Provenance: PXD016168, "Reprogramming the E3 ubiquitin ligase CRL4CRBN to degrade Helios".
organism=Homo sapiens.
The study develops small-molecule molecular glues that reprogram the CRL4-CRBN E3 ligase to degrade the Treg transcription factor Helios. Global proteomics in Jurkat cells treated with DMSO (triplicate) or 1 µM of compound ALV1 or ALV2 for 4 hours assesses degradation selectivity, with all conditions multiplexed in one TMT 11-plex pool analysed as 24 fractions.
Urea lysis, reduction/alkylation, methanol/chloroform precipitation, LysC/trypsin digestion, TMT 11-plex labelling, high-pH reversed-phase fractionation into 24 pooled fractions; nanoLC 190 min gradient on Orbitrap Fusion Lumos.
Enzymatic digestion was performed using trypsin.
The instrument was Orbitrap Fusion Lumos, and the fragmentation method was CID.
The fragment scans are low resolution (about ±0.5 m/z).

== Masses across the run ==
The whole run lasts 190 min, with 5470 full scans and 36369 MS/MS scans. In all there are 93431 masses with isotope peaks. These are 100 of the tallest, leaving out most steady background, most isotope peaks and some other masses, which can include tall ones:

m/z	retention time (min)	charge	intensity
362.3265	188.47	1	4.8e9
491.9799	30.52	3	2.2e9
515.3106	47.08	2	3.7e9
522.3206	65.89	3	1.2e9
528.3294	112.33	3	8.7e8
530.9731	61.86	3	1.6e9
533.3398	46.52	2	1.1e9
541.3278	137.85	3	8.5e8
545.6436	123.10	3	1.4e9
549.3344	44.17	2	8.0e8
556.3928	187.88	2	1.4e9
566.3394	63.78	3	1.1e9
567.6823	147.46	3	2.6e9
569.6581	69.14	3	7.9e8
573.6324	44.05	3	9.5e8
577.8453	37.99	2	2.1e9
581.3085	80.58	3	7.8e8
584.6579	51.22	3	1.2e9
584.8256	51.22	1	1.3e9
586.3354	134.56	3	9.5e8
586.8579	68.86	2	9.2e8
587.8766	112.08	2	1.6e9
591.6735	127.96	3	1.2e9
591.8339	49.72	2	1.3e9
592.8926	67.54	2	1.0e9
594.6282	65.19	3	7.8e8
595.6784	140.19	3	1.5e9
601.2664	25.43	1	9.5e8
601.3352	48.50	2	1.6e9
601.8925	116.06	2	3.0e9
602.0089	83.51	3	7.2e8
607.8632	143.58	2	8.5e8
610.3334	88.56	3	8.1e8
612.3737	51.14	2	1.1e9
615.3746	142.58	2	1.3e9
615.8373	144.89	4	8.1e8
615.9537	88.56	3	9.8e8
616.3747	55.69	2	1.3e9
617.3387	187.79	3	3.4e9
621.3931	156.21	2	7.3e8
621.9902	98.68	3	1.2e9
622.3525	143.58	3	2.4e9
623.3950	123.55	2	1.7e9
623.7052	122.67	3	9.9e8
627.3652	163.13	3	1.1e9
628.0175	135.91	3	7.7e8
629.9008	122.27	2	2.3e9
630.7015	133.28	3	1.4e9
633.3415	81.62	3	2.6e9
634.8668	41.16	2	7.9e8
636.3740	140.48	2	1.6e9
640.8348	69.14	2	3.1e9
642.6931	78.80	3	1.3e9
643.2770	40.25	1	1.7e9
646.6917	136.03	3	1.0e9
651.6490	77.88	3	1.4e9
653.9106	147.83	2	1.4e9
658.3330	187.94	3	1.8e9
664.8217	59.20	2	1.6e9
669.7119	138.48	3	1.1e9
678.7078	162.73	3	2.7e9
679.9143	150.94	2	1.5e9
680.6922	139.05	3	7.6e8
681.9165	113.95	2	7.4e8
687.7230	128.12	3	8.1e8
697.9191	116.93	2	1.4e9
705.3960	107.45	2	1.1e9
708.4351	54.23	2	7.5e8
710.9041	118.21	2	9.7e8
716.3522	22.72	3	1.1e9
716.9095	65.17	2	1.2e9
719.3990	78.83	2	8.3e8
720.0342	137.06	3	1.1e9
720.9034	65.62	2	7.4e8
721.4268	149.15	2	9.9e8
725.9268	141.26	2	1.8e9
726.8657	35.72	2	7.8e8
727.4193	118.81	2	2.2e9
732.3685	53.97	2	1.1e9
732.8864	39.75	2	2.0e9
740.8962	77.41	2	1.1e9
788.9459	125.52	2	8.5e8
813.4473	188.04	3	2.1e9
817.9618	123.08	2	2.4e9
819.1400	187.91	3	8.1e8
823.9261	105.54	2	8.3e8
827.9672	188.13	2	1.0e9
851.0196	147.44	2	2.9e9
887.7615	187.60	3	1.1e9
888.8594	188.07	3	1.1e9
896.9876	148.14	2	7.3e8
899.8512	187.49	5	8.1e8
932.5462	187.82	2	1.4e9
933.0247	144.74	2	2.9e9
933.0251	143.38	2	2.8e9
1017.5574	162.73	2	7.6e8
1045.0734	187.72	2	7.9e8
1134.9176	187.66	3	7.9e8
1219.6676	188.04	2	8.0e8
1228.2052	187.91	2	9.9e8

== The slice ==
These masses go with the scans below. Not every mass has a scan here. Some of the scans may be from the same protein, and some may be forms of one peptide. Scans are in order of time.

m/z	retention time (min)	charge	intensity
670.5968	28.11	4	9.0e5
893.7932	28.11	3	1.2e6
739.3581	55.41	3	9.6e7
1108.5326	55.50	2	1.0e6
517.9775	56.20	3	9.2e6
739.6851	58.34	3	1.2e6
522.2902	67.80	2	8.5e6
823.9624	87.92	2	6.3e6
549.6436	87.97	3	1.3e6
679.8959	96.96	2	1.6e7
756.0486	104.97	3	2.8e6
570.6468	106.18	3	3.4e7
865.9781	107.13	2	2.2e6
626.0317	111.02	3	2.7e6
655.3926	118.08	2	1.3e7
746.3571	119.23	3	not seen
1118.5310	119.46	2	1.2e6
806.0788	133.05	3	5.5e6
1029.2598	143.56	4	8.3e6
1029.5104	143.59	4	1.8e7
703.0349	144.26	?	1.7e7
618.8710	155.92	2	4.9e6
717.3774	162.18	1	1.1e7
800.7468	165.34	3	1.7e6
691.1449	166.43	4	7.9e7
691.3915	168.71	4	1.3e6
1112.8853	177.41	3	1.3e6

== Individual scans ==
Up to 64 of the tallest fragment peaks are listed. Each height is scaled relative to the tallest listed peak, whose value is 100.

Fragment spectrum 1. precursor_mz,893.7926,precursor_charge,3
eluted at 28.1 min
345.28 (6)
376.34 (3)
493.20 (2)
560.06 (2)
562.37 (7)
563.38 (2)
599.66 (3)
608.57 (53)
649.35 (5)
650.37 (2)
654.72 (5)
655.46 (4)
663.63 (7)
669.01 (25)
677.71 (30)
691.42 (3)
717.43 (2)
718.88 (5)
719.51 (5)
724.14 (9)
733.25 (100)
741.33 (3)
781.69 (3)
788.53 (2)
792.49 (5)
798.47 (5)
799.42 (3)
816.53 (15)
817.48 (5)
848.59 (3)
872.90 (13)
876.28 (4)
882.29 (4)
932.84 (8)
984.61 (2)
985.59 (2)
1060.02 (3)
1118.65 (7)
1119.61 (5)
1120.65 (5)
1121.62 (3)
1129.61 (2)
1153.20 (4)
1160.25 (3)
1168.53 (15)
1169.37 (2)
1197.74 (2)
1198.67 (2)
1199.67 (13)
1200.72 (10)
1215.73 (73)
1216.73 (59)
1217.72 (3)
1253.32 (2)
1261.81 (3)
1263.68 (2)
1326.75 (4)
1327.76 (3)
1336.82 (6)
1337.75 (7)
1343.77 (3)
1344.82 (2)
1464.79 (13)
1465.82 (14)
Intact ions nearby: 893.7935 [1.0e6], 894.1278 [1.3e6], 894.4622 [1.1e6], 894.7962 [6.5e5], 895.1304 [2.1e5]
Top hit: [TMT6plex]-DPSTSVPASGAHQPPQTTEGEK[TMT6plex]
Est. probability: 99%
Source protein: Serine/threonine-protein phosphatase 6 regulatory subunit 1 (PPP6R1, Q9UPN7)
Fragment assignments: 733.25 b13(2+), 1215.73 y9, 1216.73 y9 iso1, 608.57 y9(2+), 669.01 b12(2+), 1168.53 y21(2+), 816.53 b6, 1465.82 b13 iso1, 1464.79 b13, 1199.67 b11, 1200.72 b11 iso1, 724.14 b13-H2O(2+), 1118.65 y8, 562.37 y3, 1336.82 b12, 345.28 b1, 817.48 b6 iso1, 792.49 y5, 798.47 b6-H2O, 1326.75 y10-NH3, 781.69 b14(2+), 691.42 y4, 1327.76 y10-NH3 iso1, 1343.77 y10, 799.42 b6-H2O iso1, 848.59 y14(2+), 376.34 y1, 1344.82 y10 iso1, 1198.67 y9-NH3, 1197.74 y9-H2O, 717.43 b5, 984.61 b8, 563.38 y3 iso1

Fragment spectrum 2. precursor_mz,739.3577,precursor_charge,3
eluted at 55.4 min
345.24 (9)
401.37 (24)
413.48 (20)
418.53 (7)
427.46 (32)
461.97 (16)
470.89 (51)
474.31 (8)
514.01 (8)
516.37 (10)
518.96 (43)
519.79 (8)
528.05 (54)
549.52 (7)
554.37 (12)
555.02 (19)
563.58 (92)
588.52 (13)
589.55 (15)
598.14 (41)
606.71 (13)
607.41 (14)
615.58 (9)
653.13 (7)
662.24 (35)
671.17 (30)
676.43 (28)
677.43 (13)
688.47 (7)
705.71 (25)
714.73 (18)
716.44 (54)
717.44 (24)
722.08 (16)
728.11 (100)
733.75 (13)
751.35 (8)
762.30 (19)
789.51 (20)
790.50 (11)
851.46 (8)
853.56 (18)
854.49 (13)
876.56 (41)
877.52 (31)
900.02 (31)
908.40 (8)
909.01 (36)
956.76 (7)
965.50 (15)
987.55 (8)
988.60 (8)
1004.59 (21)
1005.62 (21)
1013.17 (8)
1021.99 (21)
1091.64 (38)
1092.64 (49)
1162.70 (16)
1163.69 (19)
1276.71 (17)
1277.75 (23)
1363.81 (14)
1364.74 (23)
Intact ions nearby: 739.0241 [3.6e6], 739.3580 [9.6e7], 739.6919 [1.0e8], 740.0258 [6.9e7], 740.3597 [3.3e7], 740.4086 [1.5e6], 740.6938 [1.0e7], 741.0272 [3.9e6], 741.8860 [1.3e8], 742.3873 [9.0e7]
Top hit: [TMT6plex]-DENQHSNASQSLC[Carbamidomethyl]DIIR
Est. probability: 99%
Source protein: Serine/threonine-protein phosphatase 6 regulatory subunit 1 (PPP6R1, Q9UPN7)
Fragment assignments: 563.58 b8(2+), 528.05 b7(2+), 716.44 b4, 470.89 b6(2+), 876.56 y7, 1091.64 y9, 427.46 b5(2+), 671.17 b10(2+), 676.43 y5, 717.44 b4 iso1, 401.37 y3, 1004.59 y8, 789.51 y6, 714.73 b11(2+), 853.56 b5, 1276.71 y11, 1162.70 y10, 1363.81 y12, 606.71 b9(2+), 677.43 y5 iso1, 733.75 p-H2O(3+), 554.37 b8-H2O(2+), 790.50 y6 iso1, 516.37 y4, 345.24 b1, 474.31 b2, 908.40 b14(2+), 987.55 y8-NH3, 751.35 y13(2+), 688.47 a4

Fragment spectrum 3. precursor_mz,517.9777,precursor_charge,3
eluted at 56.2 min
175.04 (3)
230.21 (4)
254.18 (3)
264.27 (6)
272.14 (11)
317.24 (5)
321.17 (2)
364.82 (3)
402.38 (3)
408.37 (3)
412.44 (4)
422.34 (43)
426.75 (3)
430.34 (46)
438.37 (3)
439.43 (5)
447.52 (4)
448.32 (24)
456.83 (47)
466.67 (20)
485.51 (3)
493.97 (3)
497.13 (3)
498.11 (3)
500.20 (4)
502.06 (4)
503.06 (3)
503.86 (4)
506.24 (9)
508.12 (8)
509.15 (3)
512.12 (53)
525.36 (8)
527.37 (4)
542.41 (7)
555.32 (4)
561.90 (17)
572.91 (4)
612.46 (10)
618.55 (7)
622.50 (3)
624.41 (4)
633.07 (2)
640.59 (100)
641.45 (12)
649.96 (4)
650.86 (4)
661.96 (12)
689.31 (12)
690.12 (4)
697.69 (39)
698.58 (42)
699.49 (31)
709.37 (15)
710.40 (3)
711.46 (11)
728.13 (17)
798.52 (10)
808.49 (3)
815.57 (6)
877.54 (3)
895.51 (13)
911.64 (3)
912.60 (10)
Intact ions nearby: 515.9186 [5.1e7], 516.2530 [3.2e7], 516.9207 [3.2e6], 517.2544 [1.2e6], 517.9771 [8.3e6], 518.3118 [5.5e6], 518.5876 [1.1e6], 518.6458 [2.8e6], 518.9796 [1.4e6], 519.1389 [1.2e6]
Top hit: [TMT6plex]-SLPLPSSVNRPR
Est. probability: 99%
Source protein: Centromere protein M (CENPM, Q9NSP4)
Fragment assignments: 640.59 b4, 512.12 p-H2O(3+), 430.34 b2, 561.90 y10(2+), 895.51 y8-NH3, 689.31 b11(2+), 272.14 y2, 711.46 y6-NH3, 612.46 a4, 912.60 y8, 798.52 y7-NH3, 506.24 b8(2+), 525.36 y4-NH3, 542.41 y4, 618.55 y11(2+), 815.57 y7, 317.24 b1, 624.41 y5-NH3, 527.37 b3, 254.18 y2-H2O, 364.82 y6(2+), 622.50 b4-H2O, 402.38 a2, 408.37 y7(2+), 175.04 y1, 911.64 b7

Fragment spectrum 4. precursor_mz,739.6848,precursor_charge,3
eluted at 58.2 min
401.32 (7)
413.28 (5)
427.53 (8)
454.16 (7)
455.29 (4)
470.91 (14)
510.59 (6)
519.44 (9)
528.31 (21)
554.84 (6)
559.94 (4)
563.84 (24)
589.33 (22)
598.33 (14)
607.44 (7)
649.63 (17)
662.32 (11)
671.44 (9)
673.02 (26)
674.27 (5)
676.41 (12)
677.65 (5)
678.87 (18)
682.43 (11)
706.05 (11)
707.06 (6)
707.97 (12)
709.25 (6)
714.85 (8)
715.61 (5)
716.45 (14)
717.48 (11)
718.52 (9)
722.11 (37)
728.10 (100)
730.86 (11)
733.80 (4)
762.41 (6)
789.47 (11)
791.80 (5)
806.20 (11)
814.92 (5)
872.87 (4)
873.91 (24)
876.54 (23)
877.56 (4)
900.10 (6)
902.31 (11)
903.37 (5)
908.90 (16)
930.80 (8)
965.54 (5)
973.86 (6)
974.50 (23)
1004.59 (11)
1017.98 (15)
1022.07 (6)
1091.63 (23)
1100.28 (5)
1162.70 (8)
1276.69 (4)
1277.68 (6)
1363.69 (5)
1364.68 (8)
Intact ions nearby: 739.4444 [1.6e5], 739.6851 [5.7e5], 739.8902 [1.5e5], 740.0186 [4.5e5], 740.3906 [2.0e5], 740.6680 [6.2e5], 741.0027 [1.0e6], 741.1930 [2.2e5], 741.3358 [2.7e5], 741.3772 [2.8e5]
Against scan 2, the neutral mass is about 0.98 Da heavier. Recurring here: that scan's y5, y6, y7, y8, y9, y10, y11 and y12.
Top hit: [TMT6plex]-DEN[Deamidated]QHSNASQSLC[Carbamidomethyl]DIIR
Est. probability: 90%
Source protein: Serine/threonine-protein phosphatase 6 regulatory subunit 1 (PPP6R1, Q9UPN7)
Fragment assignments: 563.84 b8(2+), 876.54 y7, 1091.63 y9, 589.33 b3, 528.31 b7(2+), 908.90 b14(2+), 598.33 b9-H2O(2+), 676.41 y5, 682.43 y12(2+), 789.47 y6, 706.05 b11-H2O(2+), 1004.59 y8, 662.32 b10-H2O(2+), 671.44 b10(2+), 1162.70 y10, 714.85 b11(2+), 607.44 b9(2+), 401.32 y3, 1022.07 b16(2+), 554.84 b8-H2O(2+), 900.10 b14-H2O(2+), 762.41 b12-H2O(2+), 814.92 y14(2+), 965.54 b15(2+), 1363.69 y12, 733.80 p-H2O(3+), 1276.69 y11, 877.56 y7 iso1

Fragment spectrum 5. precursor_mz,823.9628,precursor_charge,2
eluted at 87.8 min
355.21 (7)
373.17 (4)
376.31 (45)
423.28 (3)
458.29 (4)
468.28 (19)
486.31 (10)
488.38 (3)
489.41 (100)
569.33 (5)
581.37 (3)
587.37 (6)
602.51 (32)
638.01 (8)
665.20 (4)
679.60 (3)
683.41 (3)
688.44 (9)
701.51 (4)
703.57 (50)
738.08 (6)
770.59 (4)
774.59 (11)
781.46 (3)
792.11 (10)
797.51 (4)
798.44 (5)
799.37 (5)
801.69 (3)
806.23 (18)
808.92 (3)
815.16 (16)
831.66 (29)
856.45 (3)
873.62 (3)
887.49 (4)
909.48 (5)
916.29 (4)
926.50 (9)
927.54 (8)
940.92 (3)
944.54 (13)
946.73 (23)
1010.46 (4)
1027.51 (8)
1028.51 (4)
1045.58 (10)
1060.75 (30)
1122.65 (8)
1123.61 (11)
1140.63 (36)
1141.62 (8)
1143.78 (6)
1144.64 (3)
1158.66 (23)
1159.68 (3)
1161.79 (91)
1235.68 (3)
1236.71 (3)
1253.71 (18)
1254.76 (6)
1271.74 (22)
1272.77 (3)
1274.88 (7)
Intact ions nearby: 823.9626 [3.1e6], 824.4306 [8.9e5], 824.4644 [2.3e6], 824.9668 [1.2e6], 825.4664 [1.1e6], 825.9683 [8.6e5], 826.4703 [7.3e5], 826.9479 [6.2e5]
Top hit: GDVTITNDGATILK[TMT6plex]
Est. probability: 99%
Source protein: T-complex protein 1 subunit alpha (TCP1, P17987) (or a close relative)
Fragment assignments: 489.41 y2, 1161.79 y9, 703.57 y4, 376.31 y1, 1140.63 b12-H2O, 602.51 y3, 1060.75 y8, 831.66 y6, 1158.66 b12, 946.73 y7, 1271.74 b13, 468.28 b5-H2O, 1253.71 b13-H2O, 815.16 p-H2O(2+), 944.54 b10, 774.59 y5, 486.31 b5, 1045.58 b11, 926.50 b10-H2O, 688.44 y11(2+), 1027.51 b11-H2O, 638.01 y10(2+), 355.21 b4-H2O, 1274.88 y10, 1143.78 y9-H2O, 738.08 y12(2+), 587.37 b6, 569.33 b6-H2O, 798.44 b8-H2O, 701.51 b7, 373.17 b4, 458.29 a5, 873.62 b9, 683.41 b7-H2O, 856.45 b9-NH3, 1159.68 b12 iso1, 1272.77 b13 iso1

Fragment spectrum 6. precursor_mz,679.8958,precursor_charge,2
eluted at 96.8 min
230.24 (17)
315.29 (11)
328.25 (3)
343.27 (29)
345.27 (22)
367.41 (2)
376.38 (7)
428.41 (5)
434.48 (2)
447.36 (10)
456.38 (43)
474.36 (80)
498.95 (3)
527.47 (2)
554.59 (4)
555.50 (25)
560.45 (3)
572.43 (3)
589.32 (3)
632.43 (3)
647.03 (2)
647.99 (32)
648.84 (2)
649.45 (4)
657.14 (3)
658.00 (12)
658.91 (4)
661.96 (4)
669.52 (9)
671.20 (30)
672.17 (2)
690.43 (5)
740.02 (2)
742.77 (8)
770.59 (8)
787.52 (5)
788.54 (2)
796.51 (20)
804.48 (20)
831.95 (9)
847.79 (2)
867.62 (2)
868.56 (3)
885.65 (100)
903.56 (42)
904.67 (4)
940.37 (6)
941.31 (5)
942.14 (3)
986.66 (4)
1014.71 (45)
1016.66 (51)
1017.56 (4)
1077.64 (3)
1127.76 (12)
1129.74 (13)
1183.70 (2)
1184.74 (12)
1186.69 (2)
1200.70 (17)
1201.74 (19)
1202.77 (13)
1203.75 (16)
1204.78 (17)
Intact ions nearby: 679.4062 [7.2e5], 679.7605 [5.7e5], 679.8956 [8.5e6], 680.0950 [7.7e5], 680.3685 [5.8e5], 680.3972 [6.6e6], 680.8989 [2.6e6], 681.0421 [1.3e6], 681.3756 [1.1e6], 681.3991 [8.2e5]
Top hit: [TMT6plex]-LIVNTDELGR
Est. probability: 99%
Source protein: T-complex protein 1 subunit alpha (TCP1, P17987)
Fragment assignments: 885.65 b6, 474.36 y4, 1016.66 y9, 1014.71 b7, 456.38 b2, 903.56 y8, 671.20 p-H2O(2+), 343.27 b1, 555.50 b3, 345.27 y3, 804.48 y7, 1127.76 b8, 1184.74 b9, 315.29 a1, 669.52 b4, 770.59 b5, 428.41 a2, 787.52 y7-NH3, 690.43 y6, 986.66 a7, 904.67 y8 iso1, 1017.56 y9 iso1, 589.32 y5, 868.56 b6-NH3, 572.43 y5-NH3, 328.25 y3-NH3, 867.62 b6-H2O, 527.47 a3, 788.54 y7-NH3 iso1

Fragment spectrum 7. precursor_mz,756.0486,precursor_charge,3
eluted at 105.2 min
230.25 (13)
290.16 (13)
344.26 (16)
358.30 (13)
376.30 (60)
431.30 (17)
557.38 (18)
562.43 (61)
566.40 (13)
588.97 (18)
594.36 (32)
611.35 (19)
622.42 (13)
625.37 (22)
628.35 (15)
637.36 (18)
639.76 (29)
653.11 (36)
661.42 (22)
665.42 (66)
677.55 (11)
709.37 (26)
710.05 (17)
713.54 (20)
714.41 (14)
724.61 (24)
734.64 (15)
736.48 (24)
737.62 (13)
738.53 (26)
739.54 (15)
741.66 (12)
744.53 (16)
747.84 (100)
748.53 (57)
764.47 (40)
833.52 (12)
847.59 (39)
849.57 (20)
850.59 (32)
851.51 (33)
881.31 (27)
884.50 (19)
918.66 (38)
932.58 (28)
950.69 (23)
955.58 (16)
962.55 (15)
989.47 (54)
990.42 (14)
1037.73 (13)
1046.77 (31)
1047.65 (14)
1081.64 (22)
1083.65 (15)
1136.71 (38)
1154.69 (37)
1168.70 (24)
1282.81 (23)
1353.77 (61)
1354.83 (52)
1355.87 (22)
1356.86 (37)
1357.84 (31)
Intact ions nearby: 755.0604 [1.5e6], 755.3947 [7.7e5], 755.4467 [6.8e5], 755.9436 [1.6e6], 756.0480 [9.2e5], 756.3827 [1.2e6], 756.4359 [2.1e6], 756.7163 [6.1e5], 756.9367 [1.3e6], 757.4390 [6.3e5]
Top hit: [TMT6plex]-AWLLHSGPEGPGTLDTDDR
Est. probability: 35%
Runners-up: anything else - 65%
Source protein: AP-5 complex subunit zeta-1 (AP5Z1, O43299), if the peptide is right
Fragment assignments: 665.42 y13(2+), 989.47 y9, 850.59 b5, 594.36 y17(3+), 1046.77 b18(2+), 639.76 b10(2+), 881.31 b15(2+), 713.54 b4, 990.42 y9 iso1, 290.16 y2, 1037.73 b18-H2O(2+)

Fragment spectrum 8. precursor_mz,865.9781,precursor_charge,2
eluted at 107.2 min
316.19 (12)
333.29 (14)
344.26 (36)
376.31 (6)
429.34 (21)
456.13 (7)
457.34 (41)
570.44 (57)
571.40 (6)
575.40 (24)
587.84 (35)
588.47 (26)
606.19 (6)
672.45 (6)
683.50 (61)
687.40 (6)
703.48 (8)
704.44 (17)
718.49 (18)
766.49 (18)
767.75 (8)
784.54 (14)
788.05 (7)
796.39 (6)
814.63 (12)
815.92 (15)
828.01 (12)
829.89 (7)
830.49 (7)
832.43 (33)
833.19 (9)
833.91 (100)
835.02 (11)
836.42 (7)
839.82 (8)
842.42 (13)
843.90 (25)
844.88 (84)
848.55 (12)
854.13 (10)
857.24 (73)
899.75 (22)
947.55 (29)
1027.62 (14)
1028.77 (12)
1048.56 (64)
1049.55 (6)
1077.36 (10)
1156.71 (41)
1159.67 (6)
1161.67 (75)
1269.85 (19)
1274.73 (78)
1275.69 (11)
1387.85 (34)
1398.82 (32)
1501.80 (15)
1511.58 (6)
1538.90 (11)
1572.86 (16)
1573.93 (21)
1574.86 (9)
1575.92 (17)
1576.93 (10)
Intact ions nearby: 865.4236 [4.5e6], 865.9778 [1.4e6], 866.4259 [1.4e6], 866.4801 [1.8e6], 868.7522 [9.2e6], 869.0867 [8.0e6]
Top hit: [TMT6plex]-NILLTN[Deamidated]EQLESAR
Est. probability: 55%
Runners-up: [TMT6plex]-NILLTNEQ[Deamidated]LESAR - 40%
Too few site-determining ions to place the modification firmly.
Source protein: Sideroflexin-1 (SFXN1, Q9H9B4)
Fragment assignments, assuming the first: 1274.73 y11, 1161.67 y10, 857.24 p-H2O(2+), 1048.56 y9, 683.50 b4, 570.44 b3, 457.34 b2, 1156.71 b8, 344.26 b1, 1387.85 y12, 832.43 y7, 1398.82 b10, 947.55 y8, 575.40 y5, 899.75 b6, 429.34 a2, 1269.85 b9, 766.49 b5-H2O, 784.54 b5, 333.29 y3, 316.19 a1 or y3-NH3, 1538.90 b12-H2O, 1275.69 y11 iso1, 703.48 y6, 767.75 b5-NH3, 571.40 b3 iso1, 1049.55 y9 iso1

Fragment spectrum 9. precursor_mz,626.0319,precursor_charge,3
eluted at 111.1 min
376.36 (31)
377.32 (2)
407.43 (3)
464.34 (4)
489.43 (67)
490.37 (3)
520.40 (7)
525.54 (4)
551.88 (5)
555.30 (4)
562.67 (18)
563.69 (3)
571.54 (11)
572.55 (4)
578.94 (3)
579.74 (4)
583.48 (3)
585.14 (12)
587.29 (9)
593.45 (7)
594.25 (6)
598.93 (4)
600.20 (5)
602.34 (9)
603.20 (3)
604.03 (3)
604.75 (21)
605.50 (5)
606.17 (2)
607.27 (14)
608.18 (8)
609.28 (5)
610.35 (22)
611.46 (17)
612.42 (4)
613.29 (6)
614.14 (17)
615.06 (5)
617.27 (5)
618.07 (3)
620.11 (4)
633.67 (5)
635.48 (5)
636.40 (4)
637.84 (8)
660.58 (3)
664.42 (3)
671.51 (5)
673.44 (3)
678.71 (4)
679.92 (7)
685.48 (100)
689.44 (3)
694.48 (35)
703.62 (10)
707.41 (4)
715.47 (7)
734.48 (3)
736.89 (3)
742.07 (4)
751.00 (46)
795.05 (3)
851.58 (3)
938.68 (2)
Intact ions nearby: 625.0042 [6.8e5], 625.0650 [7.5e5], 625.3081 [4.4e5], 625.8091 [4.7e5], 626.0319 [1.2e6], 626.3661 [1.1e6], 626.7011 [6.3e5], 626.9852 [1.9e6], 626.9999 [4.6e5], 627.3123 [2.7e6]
Relative to scan 5, this peptide measures about 229.16 Da heavier. Shared peaks include that scan's y1, y2 and y4. Shifted by that mass: scan 5's b4 to 602.34, b5 to 715.47.
Top hit: [TMT6plex]-GDVTITNDGATILK[TMT6plex]
Est. probability: 90%
Source protein: T-complex protein 1 subunit alpha (TCP1, P17987) (or a close relative)
Fragment assignments: 685.48 b12-H2O(2+), 489.43 y2, 751.00 b13(2+), 694.48 b12(2+), 376.36 y1, 703.62 y4, 602.34 b4, 587.29 b10(2+), 637.84 b11(2+) or y10(2+), 715.47 b5, 490.37 y2 iso1, 603.20 b4 iso1, 377.32 y1 iso1

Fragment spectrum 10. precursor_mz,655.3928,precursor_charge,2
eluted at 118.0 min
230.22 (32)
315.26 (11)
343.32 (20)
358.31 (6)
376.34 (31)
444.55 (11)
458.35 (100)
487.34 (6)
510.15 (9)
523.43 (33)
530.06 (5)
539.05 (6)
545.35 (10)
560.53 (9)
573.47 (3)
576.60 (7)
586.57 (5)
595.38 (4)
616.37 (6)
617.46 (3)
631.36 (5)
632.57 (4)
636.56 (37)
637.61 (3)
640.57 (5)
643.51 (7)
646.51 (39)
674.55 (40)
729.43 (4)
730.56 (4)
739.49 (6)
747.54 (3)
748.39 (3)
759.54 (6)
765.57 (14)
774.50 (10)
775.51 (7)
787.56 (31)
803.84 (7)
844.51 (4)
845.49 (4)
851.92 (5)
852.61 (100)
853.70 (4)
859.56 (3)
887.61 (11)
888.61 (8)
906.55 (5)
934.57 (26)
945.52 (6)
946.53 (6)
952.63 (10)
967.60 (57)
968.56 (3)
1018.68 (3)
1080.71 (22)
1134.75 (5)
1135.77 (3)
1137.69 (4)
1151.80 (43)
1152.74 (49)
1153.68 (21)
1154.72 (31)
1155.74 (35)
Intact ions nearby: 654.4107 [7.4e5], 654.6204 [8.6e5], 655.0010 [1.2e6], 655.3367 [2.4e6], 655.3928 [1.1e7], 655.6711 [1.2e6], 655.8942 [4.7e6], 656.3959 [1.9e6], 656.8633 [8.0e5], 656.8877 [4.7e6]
Top hit: [TMT6plex]-IDSELFK[TMT6plex]
Est. probability: 99%
Source protein: Histone-lysine N-methyltransferase 2C (KMT2C, Q8NEZ4)
Fragment assignments: 852.61 y5, 458.35 b2, 967.60 y6, 674.55 b4, 646.51 p-H2O(2+), 636.56 y3, 523.43 y2, 376.34 y1, 787.56 b5, 934.57 b6, 343.32 b1, 765.57 y4, 315.26 a1, 545.35 b3, 358.31 y1-H2O, 759.54 a5, 906.55 a6, 853.70 y5 iso1, 968.56 y6 iso1, 747.54 y4-H2O, 637.61 y3 iso1

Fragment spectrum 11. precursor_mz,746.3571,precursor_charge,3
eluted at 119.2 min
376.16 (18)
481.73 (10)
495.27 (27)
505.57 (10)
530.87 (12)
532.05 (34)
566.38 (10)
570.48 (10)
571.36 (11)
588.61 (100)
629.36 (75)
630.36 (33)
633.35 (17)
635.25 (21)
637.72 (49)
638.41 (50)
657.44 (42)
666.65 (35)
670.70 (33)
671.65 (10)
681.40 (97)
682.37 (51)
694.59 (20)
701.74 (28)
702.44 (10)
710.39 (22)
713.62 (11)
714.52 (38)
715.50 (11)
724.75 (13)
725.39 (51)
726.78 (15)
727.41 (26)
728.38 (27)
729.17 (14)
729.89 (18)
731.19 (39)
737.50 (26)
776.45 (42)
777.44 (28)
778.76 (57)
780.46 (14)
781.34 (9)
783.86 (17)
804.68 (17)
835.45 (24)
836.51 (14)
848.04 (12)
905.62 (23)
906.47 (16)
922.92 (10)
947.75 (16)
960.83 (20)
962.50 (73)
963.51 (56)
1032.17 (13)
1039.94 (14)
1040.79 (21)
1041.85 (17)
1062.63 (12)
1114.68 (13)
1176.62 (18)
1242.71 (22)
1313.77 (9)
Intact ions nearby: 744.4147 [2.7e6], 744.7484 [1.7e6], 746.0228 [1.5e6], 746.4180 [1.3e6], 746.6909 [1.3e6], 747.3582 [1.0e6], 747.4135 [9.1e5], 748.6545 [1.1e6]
Top hit: [TMT6plex]-SFGC[Carbamidomethyl]PGPQDVGEFPEEVR with an M+1 precursor
Est. probability: 98%
Source protein: G-protein-signaling modulator 2 (GPSM2, P81274)
Fragment assignments: 588.61 b9(2+) or y10(2+), 681.40 b4, 629.36 y5, 962.50 y8, 778.76 y14(2+), 963.51 y8 iso1, 682.37 b4 iso1, 637.72 b10(2+), 657.44 b11-H2O(2+), 776.45 y6, 731.19 b12(2+), 666.65 b11(2+), 630.36 y5 iso1, 835.45 b6, 905.62 y7, 1176.62 y10, 729.89 y13(2+), 804.68 b13(2+), 906.47 y7 iso1, 836.51 b6 iso1, 481.73 y8(2+)

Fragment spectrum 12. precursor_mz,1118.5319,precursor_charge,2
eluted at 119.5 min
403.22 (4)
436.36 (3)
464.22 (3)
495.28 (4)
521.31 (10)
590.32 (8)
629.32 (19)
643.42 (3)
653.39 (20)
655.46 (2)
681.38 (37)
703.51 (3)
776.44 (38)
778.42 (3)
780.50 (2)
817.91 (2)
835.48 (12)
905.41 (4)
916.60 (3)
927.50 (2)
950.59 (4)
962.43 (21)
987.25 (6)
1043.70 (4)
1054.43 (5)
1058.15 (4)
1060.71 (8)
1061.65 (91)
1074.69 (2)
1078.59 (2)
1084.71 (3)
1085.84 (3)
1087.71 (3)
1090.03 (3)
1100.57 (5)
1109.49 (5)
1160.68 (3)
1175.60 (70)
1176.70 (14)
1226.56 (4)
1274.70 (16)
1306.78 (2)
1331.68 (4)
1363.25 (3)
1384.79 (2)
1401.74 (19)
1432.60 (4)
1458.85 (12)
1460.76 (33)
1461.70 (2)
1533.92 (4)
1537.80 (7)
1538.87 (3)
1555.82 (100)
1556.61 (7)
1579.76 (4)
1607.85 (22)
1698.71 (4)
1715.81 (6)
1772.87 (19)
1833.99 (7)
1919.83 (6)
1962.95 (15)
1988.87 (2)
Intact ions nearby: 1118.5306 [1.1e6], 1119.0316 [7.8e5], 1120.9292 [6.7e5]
Top hit: [TMT6plex]-SFGC[Carbamidomethyl]PGPQDVGEFPEEVR
Est. probability: 99%
Source protein: G-protein-signaling modulator 2 (GPSM2, P81274)
Fragment assignments: 1555.82 y14, 1061.65 y9, 1175.60 b9, 776.44 y6, 681.38 b4, 1460.76 b12, 1607.85 b13, 962.43 y8, 653.39 a4, 1401.74 y12, 629.32 y5, 1772.87 y16, 1274.70 b10, 1962.95 b16, 835.48 b6, 1458.85 y13, 521.31 b3, 1060.71 b8, 1833.99 b15, 1537.80 y14-H2O, 1919.83 y17, 1715.81 y15, 1331.68 b11, 403.22 y3, 1579.76 a13, 905.41 y7, 436.36 a2, 464.22 b2, 778.42 b5, 1461.70 b12 iso1, 1384.79 y12-NH3

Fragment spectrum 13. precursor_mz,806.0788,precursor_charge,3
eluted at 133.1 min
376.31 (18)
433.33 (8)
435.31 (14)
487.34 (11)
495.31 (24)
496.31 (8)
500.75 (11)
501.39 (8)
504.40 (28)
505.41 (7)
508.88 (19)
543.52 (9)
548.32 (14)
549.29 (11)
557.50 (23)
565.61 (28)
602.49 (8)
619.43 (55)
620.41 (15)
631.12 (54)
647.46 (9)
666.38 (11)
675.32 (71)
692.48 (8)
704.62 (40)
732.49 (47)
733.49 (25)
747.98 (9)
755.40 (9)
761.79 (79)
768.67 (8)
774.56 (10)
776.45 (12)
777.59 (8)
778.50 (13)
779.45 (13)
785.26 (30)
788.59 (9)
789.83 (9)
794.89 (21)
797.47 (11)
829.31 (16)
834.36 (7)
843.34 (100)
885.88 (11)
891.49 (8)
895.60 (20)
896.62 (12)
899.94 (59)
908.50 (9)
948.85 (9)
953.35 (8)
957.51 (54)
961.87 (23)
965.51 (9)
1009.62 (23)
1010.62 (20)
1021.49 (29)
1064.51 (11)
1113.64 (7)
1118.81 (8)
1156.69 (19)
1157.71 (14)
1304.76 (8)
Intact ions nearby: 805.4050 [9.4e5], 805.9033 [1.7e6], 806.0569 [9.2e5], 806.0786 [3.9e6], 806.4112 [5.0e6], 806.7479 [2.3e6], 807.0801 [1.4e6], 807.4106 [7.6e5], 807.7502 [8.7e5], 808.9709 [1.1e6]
Top hit: [TMT6plex]-QHPYNMIM[Oxidation]FNYLDQK[TMT6plex]
Est. probability: 65%
Runners-up: [TMT6plex]-QHPYNM[Oxidation]IMFNYLDQK[TMT6plex] - 30%
Too few site-determining ions to place the modification firmly.
Source protein: Antiviral innate immune response receptor RIG-I (RIGI, O95786)
Fragment assignments, assuming the first: 843.34 b11(2+), 761.79 b10(2+), 899.94 b12(2+), 619.43 y3, 631.12 b8(2+), 732.49 y4, 704.62 b9(2+), 504.40 y2, 733.49 y4 iso1, 495.31 b2, 557.50 b7(2+), 961.87 y13(2+), 1009.62 y6, 895.60 y5, 1156.69 y7, 376.31 y1, 620.41 y3 iso1, 435.31 b5(2+), 1157.71 y7 iso1, 548.32 b7-H2O(2+), 896.62 y5 iso1, 487.34 y2-NH3, 500.75 b6(2+), 774.56 y10(2+), 755.40 b4, 496.31 b2 iso1, 1113.64 b7

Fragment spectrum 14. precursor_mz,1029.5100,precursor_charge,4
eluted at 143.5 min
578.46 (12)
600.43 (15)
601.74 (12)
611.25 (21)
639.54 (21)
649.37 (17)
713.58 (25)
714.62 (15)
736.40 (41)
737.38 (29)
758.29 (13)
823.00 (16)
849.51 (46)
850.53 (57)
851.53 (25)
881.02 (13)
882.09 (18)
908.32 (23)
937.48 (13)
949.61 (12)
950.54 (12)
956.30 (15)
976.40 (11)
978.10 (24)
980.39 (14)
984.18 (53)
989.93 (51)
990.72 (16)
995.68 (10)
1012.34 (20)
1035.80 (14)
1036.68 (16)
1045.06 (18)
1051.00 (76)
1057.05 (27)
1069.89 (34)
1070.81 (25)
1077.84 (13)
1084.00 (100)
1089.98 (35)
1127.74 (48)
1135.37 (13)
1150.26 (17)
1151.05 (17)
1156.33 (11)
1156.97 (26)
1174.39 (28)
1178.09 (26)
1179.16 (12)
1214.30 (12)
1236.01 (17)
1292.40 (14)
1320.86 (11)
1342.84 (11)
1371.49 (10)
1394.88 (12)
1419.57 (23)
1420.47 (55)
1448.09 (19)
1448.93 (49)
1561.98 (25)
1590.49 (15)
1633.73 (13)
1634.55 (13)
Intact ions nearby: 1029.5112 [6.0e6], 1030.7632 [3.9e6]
Top hit: [TMT6plex]-AWLLHSGPEGPGTLDTDDRSEQ[Deamidated]EGSTLSVISATSSAGR
Est. probability: 85%
Runners-up: anything else - 15%
Source protein: AP-5 complex subunit zeta-1 (AP5Z1, O43299)
Fragment assignments: 850.53 b5, 989.93 b26(3+), 1127.74 y22(2+), 849.51 y9, 736.40 y8, 1069.89 y21(2+), 1178.09 y23(2+), 851.53 b5 iso1, 713.58 b4, 1419.57 y28(2+), 639.54 b10(2+), 1448.09 y29(2+), 649.37 y7, 1236.01 y24(2+), 714.62 b4 iso1, 600.43 b3, 1292.40 y25(2+), 881.02 b15(2+), 937.48 b6, 578.46 y6, 1342.84 y26(2+), 1371.49 y27(2+)

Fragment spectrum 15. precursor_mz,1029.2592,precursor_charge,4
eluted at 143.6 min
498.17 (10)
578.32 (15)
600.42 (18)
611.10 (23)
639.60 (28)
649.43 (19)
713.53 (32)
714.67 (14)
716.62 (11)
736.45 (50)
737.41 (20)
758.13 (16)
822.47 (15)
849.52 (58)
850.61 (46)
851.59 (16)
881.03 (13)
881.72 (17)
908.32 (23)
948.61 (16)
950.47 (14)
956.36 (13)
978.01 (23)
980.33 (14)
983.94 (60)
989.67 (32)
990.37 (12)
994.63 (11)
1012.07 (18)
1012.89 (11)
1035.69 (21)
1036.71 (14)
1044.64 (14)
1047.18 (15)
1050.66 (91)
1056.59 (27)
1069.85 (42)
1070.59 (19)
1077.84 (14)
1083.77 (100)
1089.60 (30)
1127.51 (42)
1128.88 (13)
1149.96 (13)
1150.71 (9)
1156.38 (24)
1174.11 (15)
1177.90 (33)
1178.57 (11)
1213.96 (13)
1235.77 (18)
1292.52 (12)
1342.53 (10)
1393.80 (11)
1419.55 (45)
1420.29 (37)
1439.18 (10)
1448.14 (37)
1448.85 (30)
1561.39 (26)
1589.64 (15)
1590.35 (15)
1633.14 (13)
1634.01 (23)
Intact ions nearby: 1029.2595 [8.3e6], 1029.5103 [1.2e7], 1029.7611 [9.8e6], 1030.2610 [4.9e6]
Compared with scan 14, the neutral mass is about 1.00 Da lighter. The peaks in common include that scan's y8, y9, y21(2+), y22(2+), y23(2+), y26(2+), y28(2+) and y29(2+).
Top hit: [TMT6plex]-AWLLHSGPEGPGTLDTDDRSEQEGSTLSVISATSSAGR
Est. probability: 99%
Source protein: AP-5 complex subunit zeta-1 (AP5Z1, O43299)
Fragment assignments: 849.52 y9, 736.45 y8, 1419.55 y28(2+), 1069.85 y21(2+), 1127.51 y22(2+), 1448.14 y29(2+), 1177.90 y23(2+), 713.53 b4, 639.60 b10(2+), 1056.59 b28(3+), 611.10 b9(2+), 1035.69 y11, 737.41 y8 iso1, 649.43 y7, 600.42 b3, 1012.07 y20(2+), 948.61 y10, 1589.64 y32(2+), 578.32 y6, 1036.71 y11 iso1, 714.67 b4 iso1, 881.03 b15(2+), 1633.14 y33(2+) or b29(2+), 994.63 b7, 1393.80 y15, 716.62 b12(2+), 1342.53 y26(2+)

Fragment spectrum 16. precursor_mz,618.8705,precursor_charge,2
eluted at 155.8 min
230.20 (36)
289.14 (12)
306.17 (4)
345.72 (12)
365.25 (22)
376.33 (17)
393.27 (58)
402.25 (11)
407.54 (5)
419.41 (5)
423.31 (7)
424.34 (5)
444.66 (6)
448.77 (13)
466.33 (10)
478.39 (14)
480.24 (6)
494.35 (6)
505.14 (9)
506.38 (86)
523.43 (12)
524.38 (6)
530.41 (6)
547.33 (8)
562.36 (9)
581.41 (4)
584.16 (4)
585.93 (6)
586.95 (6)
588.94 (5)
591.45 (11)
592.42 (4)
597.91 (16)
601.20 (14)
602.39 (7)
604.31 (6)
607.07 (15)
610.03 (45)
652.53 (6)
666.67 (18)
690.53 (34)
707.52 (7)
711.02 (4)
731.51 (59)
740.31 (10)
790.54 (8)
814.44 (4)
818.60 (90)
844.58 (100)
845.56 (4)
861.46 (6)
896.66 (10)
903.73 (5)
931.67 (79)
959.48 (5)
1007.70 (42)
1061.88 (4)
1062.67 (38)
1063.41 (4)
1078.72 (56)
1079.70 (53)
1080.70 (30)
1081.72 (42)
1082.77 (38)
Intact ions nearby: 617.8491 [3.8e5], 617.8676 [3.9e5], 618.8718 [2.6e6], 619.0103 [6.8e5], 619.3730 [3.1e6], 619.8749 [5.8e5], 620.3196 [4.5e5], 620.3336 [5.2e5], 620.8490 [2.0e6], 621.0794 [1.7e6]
Top hit: [TMT6plex]-YIIAQLMR
Est. probability: 99%
Source protein: Antiviral innate immune response receptor RIG-I (RIGI, O95786)
Fragment assignments: 844.58 y7, 818.60 b5, 506.38 b2, 931.67 b6, 731.51 y6, 393.27 b1, 610.03 p-H2O(2+), 1062.67 b7, 690.53 b4, 365.25 a1, 478.39 a2, 289.14 y2-NH3, 402.25 y3-NH3, 591.45 a3, 547.33 y4, 790.54 a5, 530.41 y4-NH3, 419.41 y3, 903.73 a6, 306.17 y2, 845.56 y7 iso1

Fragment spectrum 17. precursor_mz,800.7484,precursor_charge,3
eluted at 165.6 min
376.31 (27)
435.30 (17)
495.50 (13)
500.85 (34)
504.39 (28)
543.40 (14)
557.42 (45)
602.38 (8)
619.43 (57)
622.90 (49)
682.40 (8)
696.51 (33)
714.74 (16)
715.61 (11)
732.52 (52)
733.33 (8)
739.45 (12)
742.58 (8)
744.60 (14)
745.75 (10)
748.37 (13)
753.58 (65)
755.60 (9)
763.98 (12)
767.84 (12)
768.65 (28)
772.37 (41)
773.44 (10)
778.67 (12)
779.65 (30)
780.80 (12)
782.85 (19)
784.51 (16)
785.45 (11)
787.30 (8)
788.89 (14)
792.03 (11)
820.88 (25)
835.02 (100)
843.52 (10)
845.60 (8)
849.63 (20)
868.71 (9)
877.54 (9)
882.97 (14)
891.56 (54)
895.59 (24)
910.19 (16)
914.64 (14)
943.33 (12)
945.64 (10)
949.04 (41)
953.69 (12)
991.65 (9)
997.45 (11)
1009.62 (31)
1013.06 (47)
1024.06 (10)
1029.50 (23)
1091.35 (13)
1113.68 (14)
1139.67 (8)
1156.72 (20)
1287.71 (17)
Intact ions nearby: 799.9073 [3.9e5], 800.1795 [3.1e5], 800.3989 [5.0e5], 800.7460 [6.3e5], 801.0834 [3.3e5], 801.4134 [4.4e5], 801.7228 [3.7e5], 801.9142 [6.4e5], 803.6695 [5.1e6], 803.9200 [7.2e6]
Top hit: [TMT6plex]-QHPYNMIMFNYLDQK[TMT6plex]
Est. probability: 99%
Source protein: Antiviral innate immune response receptor RIG-I (RIGI, O95786)
Fragment assignments: 835.02 b11(2+), 753.58 b10(2+), 619.43 y3, 891.56 b12(2+), 732.52 y4, 622.90 b8(2+), 1013.06 b14(2+), 557.42 b7(2+), 949.04 b13(2+), 500.85 b6(2+), 696.51 b9(2+), 1009.62 y6, 504.39 y2, 376.31 y1, 895.59 y5, 1156.72 y7, 1287.71 y8, 435.30 b5(2+), 744.60 b10-H2O(2+), 1113.68 b7, 495.50 b2, 953.69 y13(2+), 877.54 y5-H2O, 755.60 b4, 991.65 y6-H2O, 602.38 y3-NH3, 733.33 y4 iso1, 1139.67 y7-NH3

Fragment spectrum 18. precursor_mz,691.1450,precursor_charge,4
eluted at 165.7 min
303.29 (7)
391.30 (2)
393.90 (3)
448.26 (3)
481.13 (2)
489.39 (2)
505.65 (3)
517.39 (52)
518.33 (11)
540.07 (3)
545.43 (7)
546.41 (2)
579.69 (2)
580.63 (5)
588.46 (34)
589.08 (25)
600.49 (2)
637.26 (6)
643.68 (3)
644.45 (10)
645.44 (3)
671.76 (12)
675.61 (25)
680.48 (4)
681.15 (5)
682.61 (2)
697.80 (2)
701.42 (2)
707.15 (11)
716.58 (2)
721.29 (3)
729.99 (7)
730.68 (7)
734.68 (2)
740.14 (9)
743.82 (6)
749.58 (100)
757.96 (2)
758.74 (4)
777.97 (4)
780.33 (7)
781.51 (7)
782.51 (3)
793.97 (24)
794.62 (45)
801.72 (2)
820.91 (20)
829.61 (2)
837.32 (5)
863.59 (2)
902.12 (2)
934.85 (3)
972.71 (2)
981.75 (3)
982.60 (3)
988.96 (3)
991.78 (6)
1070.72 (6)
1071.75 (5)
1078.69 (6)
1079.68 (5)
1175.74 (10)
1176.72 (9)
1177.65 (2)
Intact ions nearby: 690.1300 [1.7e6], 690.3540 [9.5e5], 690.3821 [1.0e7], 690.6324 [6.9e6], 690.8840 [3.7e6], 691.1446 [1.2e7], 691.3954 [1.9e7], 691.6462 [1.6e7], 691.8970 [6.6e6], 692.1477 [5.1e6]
Top hit: [TMT6plex]-ATDLRPIYISVQPPSLHVLEQR
Est. probability: 99%
Source protein: Guanylate kinase (GUK1, Q16774)
Fragment assignments: 749.58 y19(3+), 517.39 b3, 588.46 y10(2+), 793.97 b12(2+), 820.91 b20(3+), 518.33 b3 iso1, 707.15 b17(3+), 644.45 y5, 1175.74 y10, 740.14 b18(3+), 545.43 y4, 729.99 b11(2+), 781.51 y6, 303.29 y2, 1078.69 y9, 680.48 b10(2+), 645.44 y5 iso1, 782.51 y6 iso1, 981.75 y8, 393.90 b5(2+), 934.85 b15(2+), 391.30 y6(2+), 546.41 y4 iso1, 489.39 a3

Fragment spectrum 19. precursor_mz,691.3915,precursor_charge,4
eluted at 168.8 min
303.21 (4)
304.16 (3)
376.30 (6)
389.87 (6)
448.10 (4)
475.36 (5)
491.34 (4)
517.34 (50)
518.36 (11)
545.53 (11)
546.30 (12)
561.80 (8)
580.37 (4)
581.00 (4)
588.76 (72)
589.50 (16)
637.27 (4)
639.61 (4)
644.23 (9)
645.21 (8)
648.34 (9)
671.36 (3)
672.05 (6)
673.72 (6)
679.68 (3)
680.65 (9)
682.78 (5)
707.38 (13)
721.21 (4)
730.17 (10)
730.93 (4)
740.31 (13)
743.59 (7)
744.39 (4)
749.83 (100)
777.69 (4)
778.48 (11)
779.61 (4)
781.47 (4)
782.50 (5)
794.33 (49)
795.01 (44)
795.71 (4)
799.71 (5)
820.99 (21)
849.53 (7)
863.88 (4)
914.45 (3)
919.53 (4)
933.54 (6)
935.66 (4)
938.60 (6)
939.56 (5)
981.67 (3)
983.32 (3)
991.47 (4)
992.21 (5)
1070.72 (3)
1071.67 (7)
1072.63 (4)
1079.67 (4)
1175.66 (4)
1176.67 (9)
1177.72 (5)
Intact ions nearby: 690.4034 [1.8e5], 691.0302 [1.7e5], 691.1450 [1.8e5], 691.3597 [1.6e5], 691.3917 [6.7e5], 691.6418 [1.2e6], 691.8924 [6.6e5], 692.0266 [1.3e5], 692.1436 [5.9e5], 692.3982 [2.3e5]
Compared with scan 18, this peptide measures about 0.99 Da heavier. The peaks in common include that scan's b3, b10(2+), b11(2+), b12(2+), y10(2+) and y19(3+).
Top hit: [TMT6plex]-ATDLRPIYISVQPPSLHVLEQ[Deamidated]R
Est. probability: 70%
Runners-up: [TMT6plex]-ATDLRPIYISVQ[Deamidated]PPSLHVLEQR - 15%; anything else - 15%
Too few site-determining ions to place the modification firmly.
Source protein: Guanylate kinase (GUK1, Q16774)
Fragment assignments, assuming the first: 749.83 y19(3+), 588.76 y10(2+), 517.34 b3, 794.33 b12(2+), 546.30 y4, 518.36 b3 iso1, 730.17 b11(2+), 1176.67 y10, 680.65 b10(2+), 644.23 y11-H2O(2+) or y11-NH3(2+), 1177.72 y10 iso1, 782.50 y6, 1079.67 y9

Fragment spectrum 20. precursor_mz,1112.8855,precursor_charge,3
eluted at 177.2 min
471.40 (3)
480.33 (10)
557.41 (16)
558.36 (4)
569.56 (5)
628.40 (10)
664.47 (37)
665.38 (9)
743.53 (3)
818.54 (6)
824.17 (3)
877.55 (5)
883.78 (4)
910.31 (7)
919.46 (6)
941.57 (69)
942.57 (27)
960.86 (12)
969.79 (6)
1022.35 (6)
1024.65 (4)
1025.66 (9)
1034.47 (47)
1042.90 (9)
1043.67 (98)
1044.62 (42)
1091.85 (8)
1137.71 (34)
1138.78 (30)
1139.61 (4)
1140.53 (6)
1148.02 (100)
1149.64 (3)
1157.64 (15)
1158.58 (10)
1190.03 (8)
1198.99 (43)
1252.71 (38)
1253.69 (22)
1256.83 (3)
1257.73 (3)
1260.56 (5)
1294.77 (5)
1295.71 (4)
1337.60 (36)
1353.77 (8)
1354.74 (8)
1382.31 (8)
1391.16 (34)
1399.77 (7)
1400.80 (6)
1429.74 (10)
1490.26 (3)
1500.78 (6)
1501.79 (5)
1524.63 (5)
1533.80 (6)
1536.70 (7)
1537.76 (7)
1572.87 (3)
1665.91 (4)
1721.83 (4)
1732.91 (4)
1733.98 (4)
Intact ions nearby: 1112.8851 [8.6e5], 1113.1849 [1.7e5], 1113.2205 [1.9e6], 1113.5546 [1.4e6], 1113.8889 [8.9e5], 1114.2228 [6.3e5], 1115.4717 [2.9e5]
Top hit: [TMT6plex]-SYPSPGPQPPGPSWTATFDPVPTDAPTSPR
Est. probability: 90%
Source protein: Serine/threonine-protein phosphatase 6 regulatory subunit 1 (PPP6R1, Q9UPN7)
Fragment assignments: 1148.02 y22(2+), 1043.67 b8, 941.57 y9, 1198.99 b21(2+), 1044.62 b8 iso1, 1252.71 y12, 664.47 b4, 1337.60 y26(2+), 1137.71 y11, 1391.16 b25(2+), 1138.78 y11 iso1, 942.57 y9 iso1, 1253.69 y12 iso1, 557.41 y5, 960.86 b17-H2O(2+), 480.33 b2, 628.40 y6, 1025.66 b8-H2O, 1042.90 b18(2+), 665.38 b4 iso1, 1091.85 b19-H2O(2+), 1399.77 y13, 1400.80 y13 iso1, 818.54 b6, 1022.35 y19(2+), 1500.78 y14, 969.79 b17(2+), 569.56 y11(2+), 1294.77 b11, 558.36 y5 iso1, 883.78 b15(2+), 1295.71 b11 iso1, 1572.87 b29-H2O(2+), 471.40 y9(2+)

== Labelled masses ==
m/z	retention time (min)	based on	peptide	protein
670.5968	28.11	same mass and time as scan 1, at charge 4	[TMT6plex]-DPSTSVPASGAHQPPQTTEGEK[TMT6plex]	PPP6R1
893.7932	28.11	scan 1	[TMT6plex]-DPSTSVPASGAHQPPQTTEGEK[TMT6plex]	PPP6R1
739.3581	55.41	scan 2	[TMT6plex]-DENQHSNASQSLC[Carbamidomethyl]DIIR	PPP6R1
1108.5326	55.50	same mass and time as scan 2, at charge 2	[TMT6plex]-DENQHSNASQSLC[Carbamidomethyl]DIIR	PPP6R1
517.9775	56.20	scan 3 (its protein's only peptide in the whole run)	[TMT6plex]-SLPLPSSVNRPR	CENPM (rests on one peptide)
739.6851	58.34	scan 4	[TMT6plex]-DEN[Deamidated]QHSNASQSLC[Carbamidomethyl]DIIR	PPP6R1
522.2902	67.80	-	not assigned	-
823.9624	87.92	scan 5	GDVTITNDGATILK[TMT6plex]	TCP1 (or a close relative)
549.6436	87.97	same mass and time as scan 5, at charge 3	GDVTITNDGATILK[TMT6plex]	TCP1 (or a close relative)
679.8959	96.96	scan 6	[TMT6plex]-LIVNTDELGR	TCP1
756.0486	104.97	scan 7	[TMT6plex]-AWLLHSGPEGPGTLDTDDR (only a guess)	AP5Z1, if the peptide is right
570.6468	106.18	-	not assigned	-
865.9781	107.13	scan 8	[TMT6plex]-NILLTN[Deamidated]EQLESAR (site uncertain)	SFXN1
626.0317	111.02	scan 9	[TMT6plex]-GDVTITNDGATILK[TMT6plex]	TCP1 (or a close relative)
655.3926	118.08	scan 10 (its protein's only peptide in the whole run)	[TMT6plex]-IDSELFK[TMT6plex]	KMT2C (rests on one peptide)
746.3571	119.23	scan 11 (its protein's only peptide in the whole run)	[TMT6plex]-SFGC[Carbamidomethyl]PGPQDVGEFPEEVR with an M+1 precursor	GPSM2 (rests on one peptide)
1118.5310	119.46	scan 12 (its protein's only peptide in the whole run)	[TMT6plex]-SFGC[Carbamidomethyl]PGPQDVGEFPEEVR	GPSM2 (rests on one peptide)
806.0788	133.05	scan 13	[TMT6plex]-QHPYNMIM[Oxidation]FNYLDQK[TMT6plex] (site uncertain)	RIGI
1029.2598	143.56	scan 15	[TMT6plex]-AWLLHSGPEGPGTLDTDDRSEQEGSTLSVISATSSAGR	AP5Z1
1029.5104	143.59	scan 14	[TMT6plex]-AWLLHSGPEGPGTLDTDDRSEQ[Deamidated]EGSTLSVISATSSAGR	AP5Z1
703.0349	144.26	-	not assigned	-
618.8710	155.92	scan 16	[TMT6plex]-YIIAQLMR	RIGI
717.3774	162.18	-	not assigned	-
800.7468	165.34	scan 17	[TMT6plex]-QHPYNMIMFNYLDQK[TMT6plex]	RIGI
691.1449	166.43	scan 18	[TMT6plex]-ATDLRPIYISVQPPSLHVLEQR	GUK1
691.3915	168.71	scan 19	[TMT6plex]-ATDLRPIYISVQPPSLHVLEQ[Deamidated]R (site uncertain)	GUK1
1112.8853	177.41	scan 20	[TMT6plex]-SYPSPGPQPPGPSWTATFDPVPTDAPTSPR	PPP6R1

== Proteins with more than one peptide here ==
- Scans 1, 2, 4 and 20: 3 peptides of Serine/threonine-protein phosphatase 6 regulatory subunit 1 (PPP6R1, Q9UPN7). These scans cover residues 204-220, 699-728 and 824-845 of its 881 residues.
- Scans 5, 6 and 9: 2 peptides of T-complex protein 1 subunit alpha (TCP1, P17987). These scans cover residues 50-63 and 136-145 of its 556 residues. 1 of the peptides could also come from a close relative.
- Scans 13, 16 and 17: 2 peptides of Antiviral innate immune response receptor RIG-I (RIGI, O95786). These scans cover residues 380-394 and 473-480 of its 925 residues.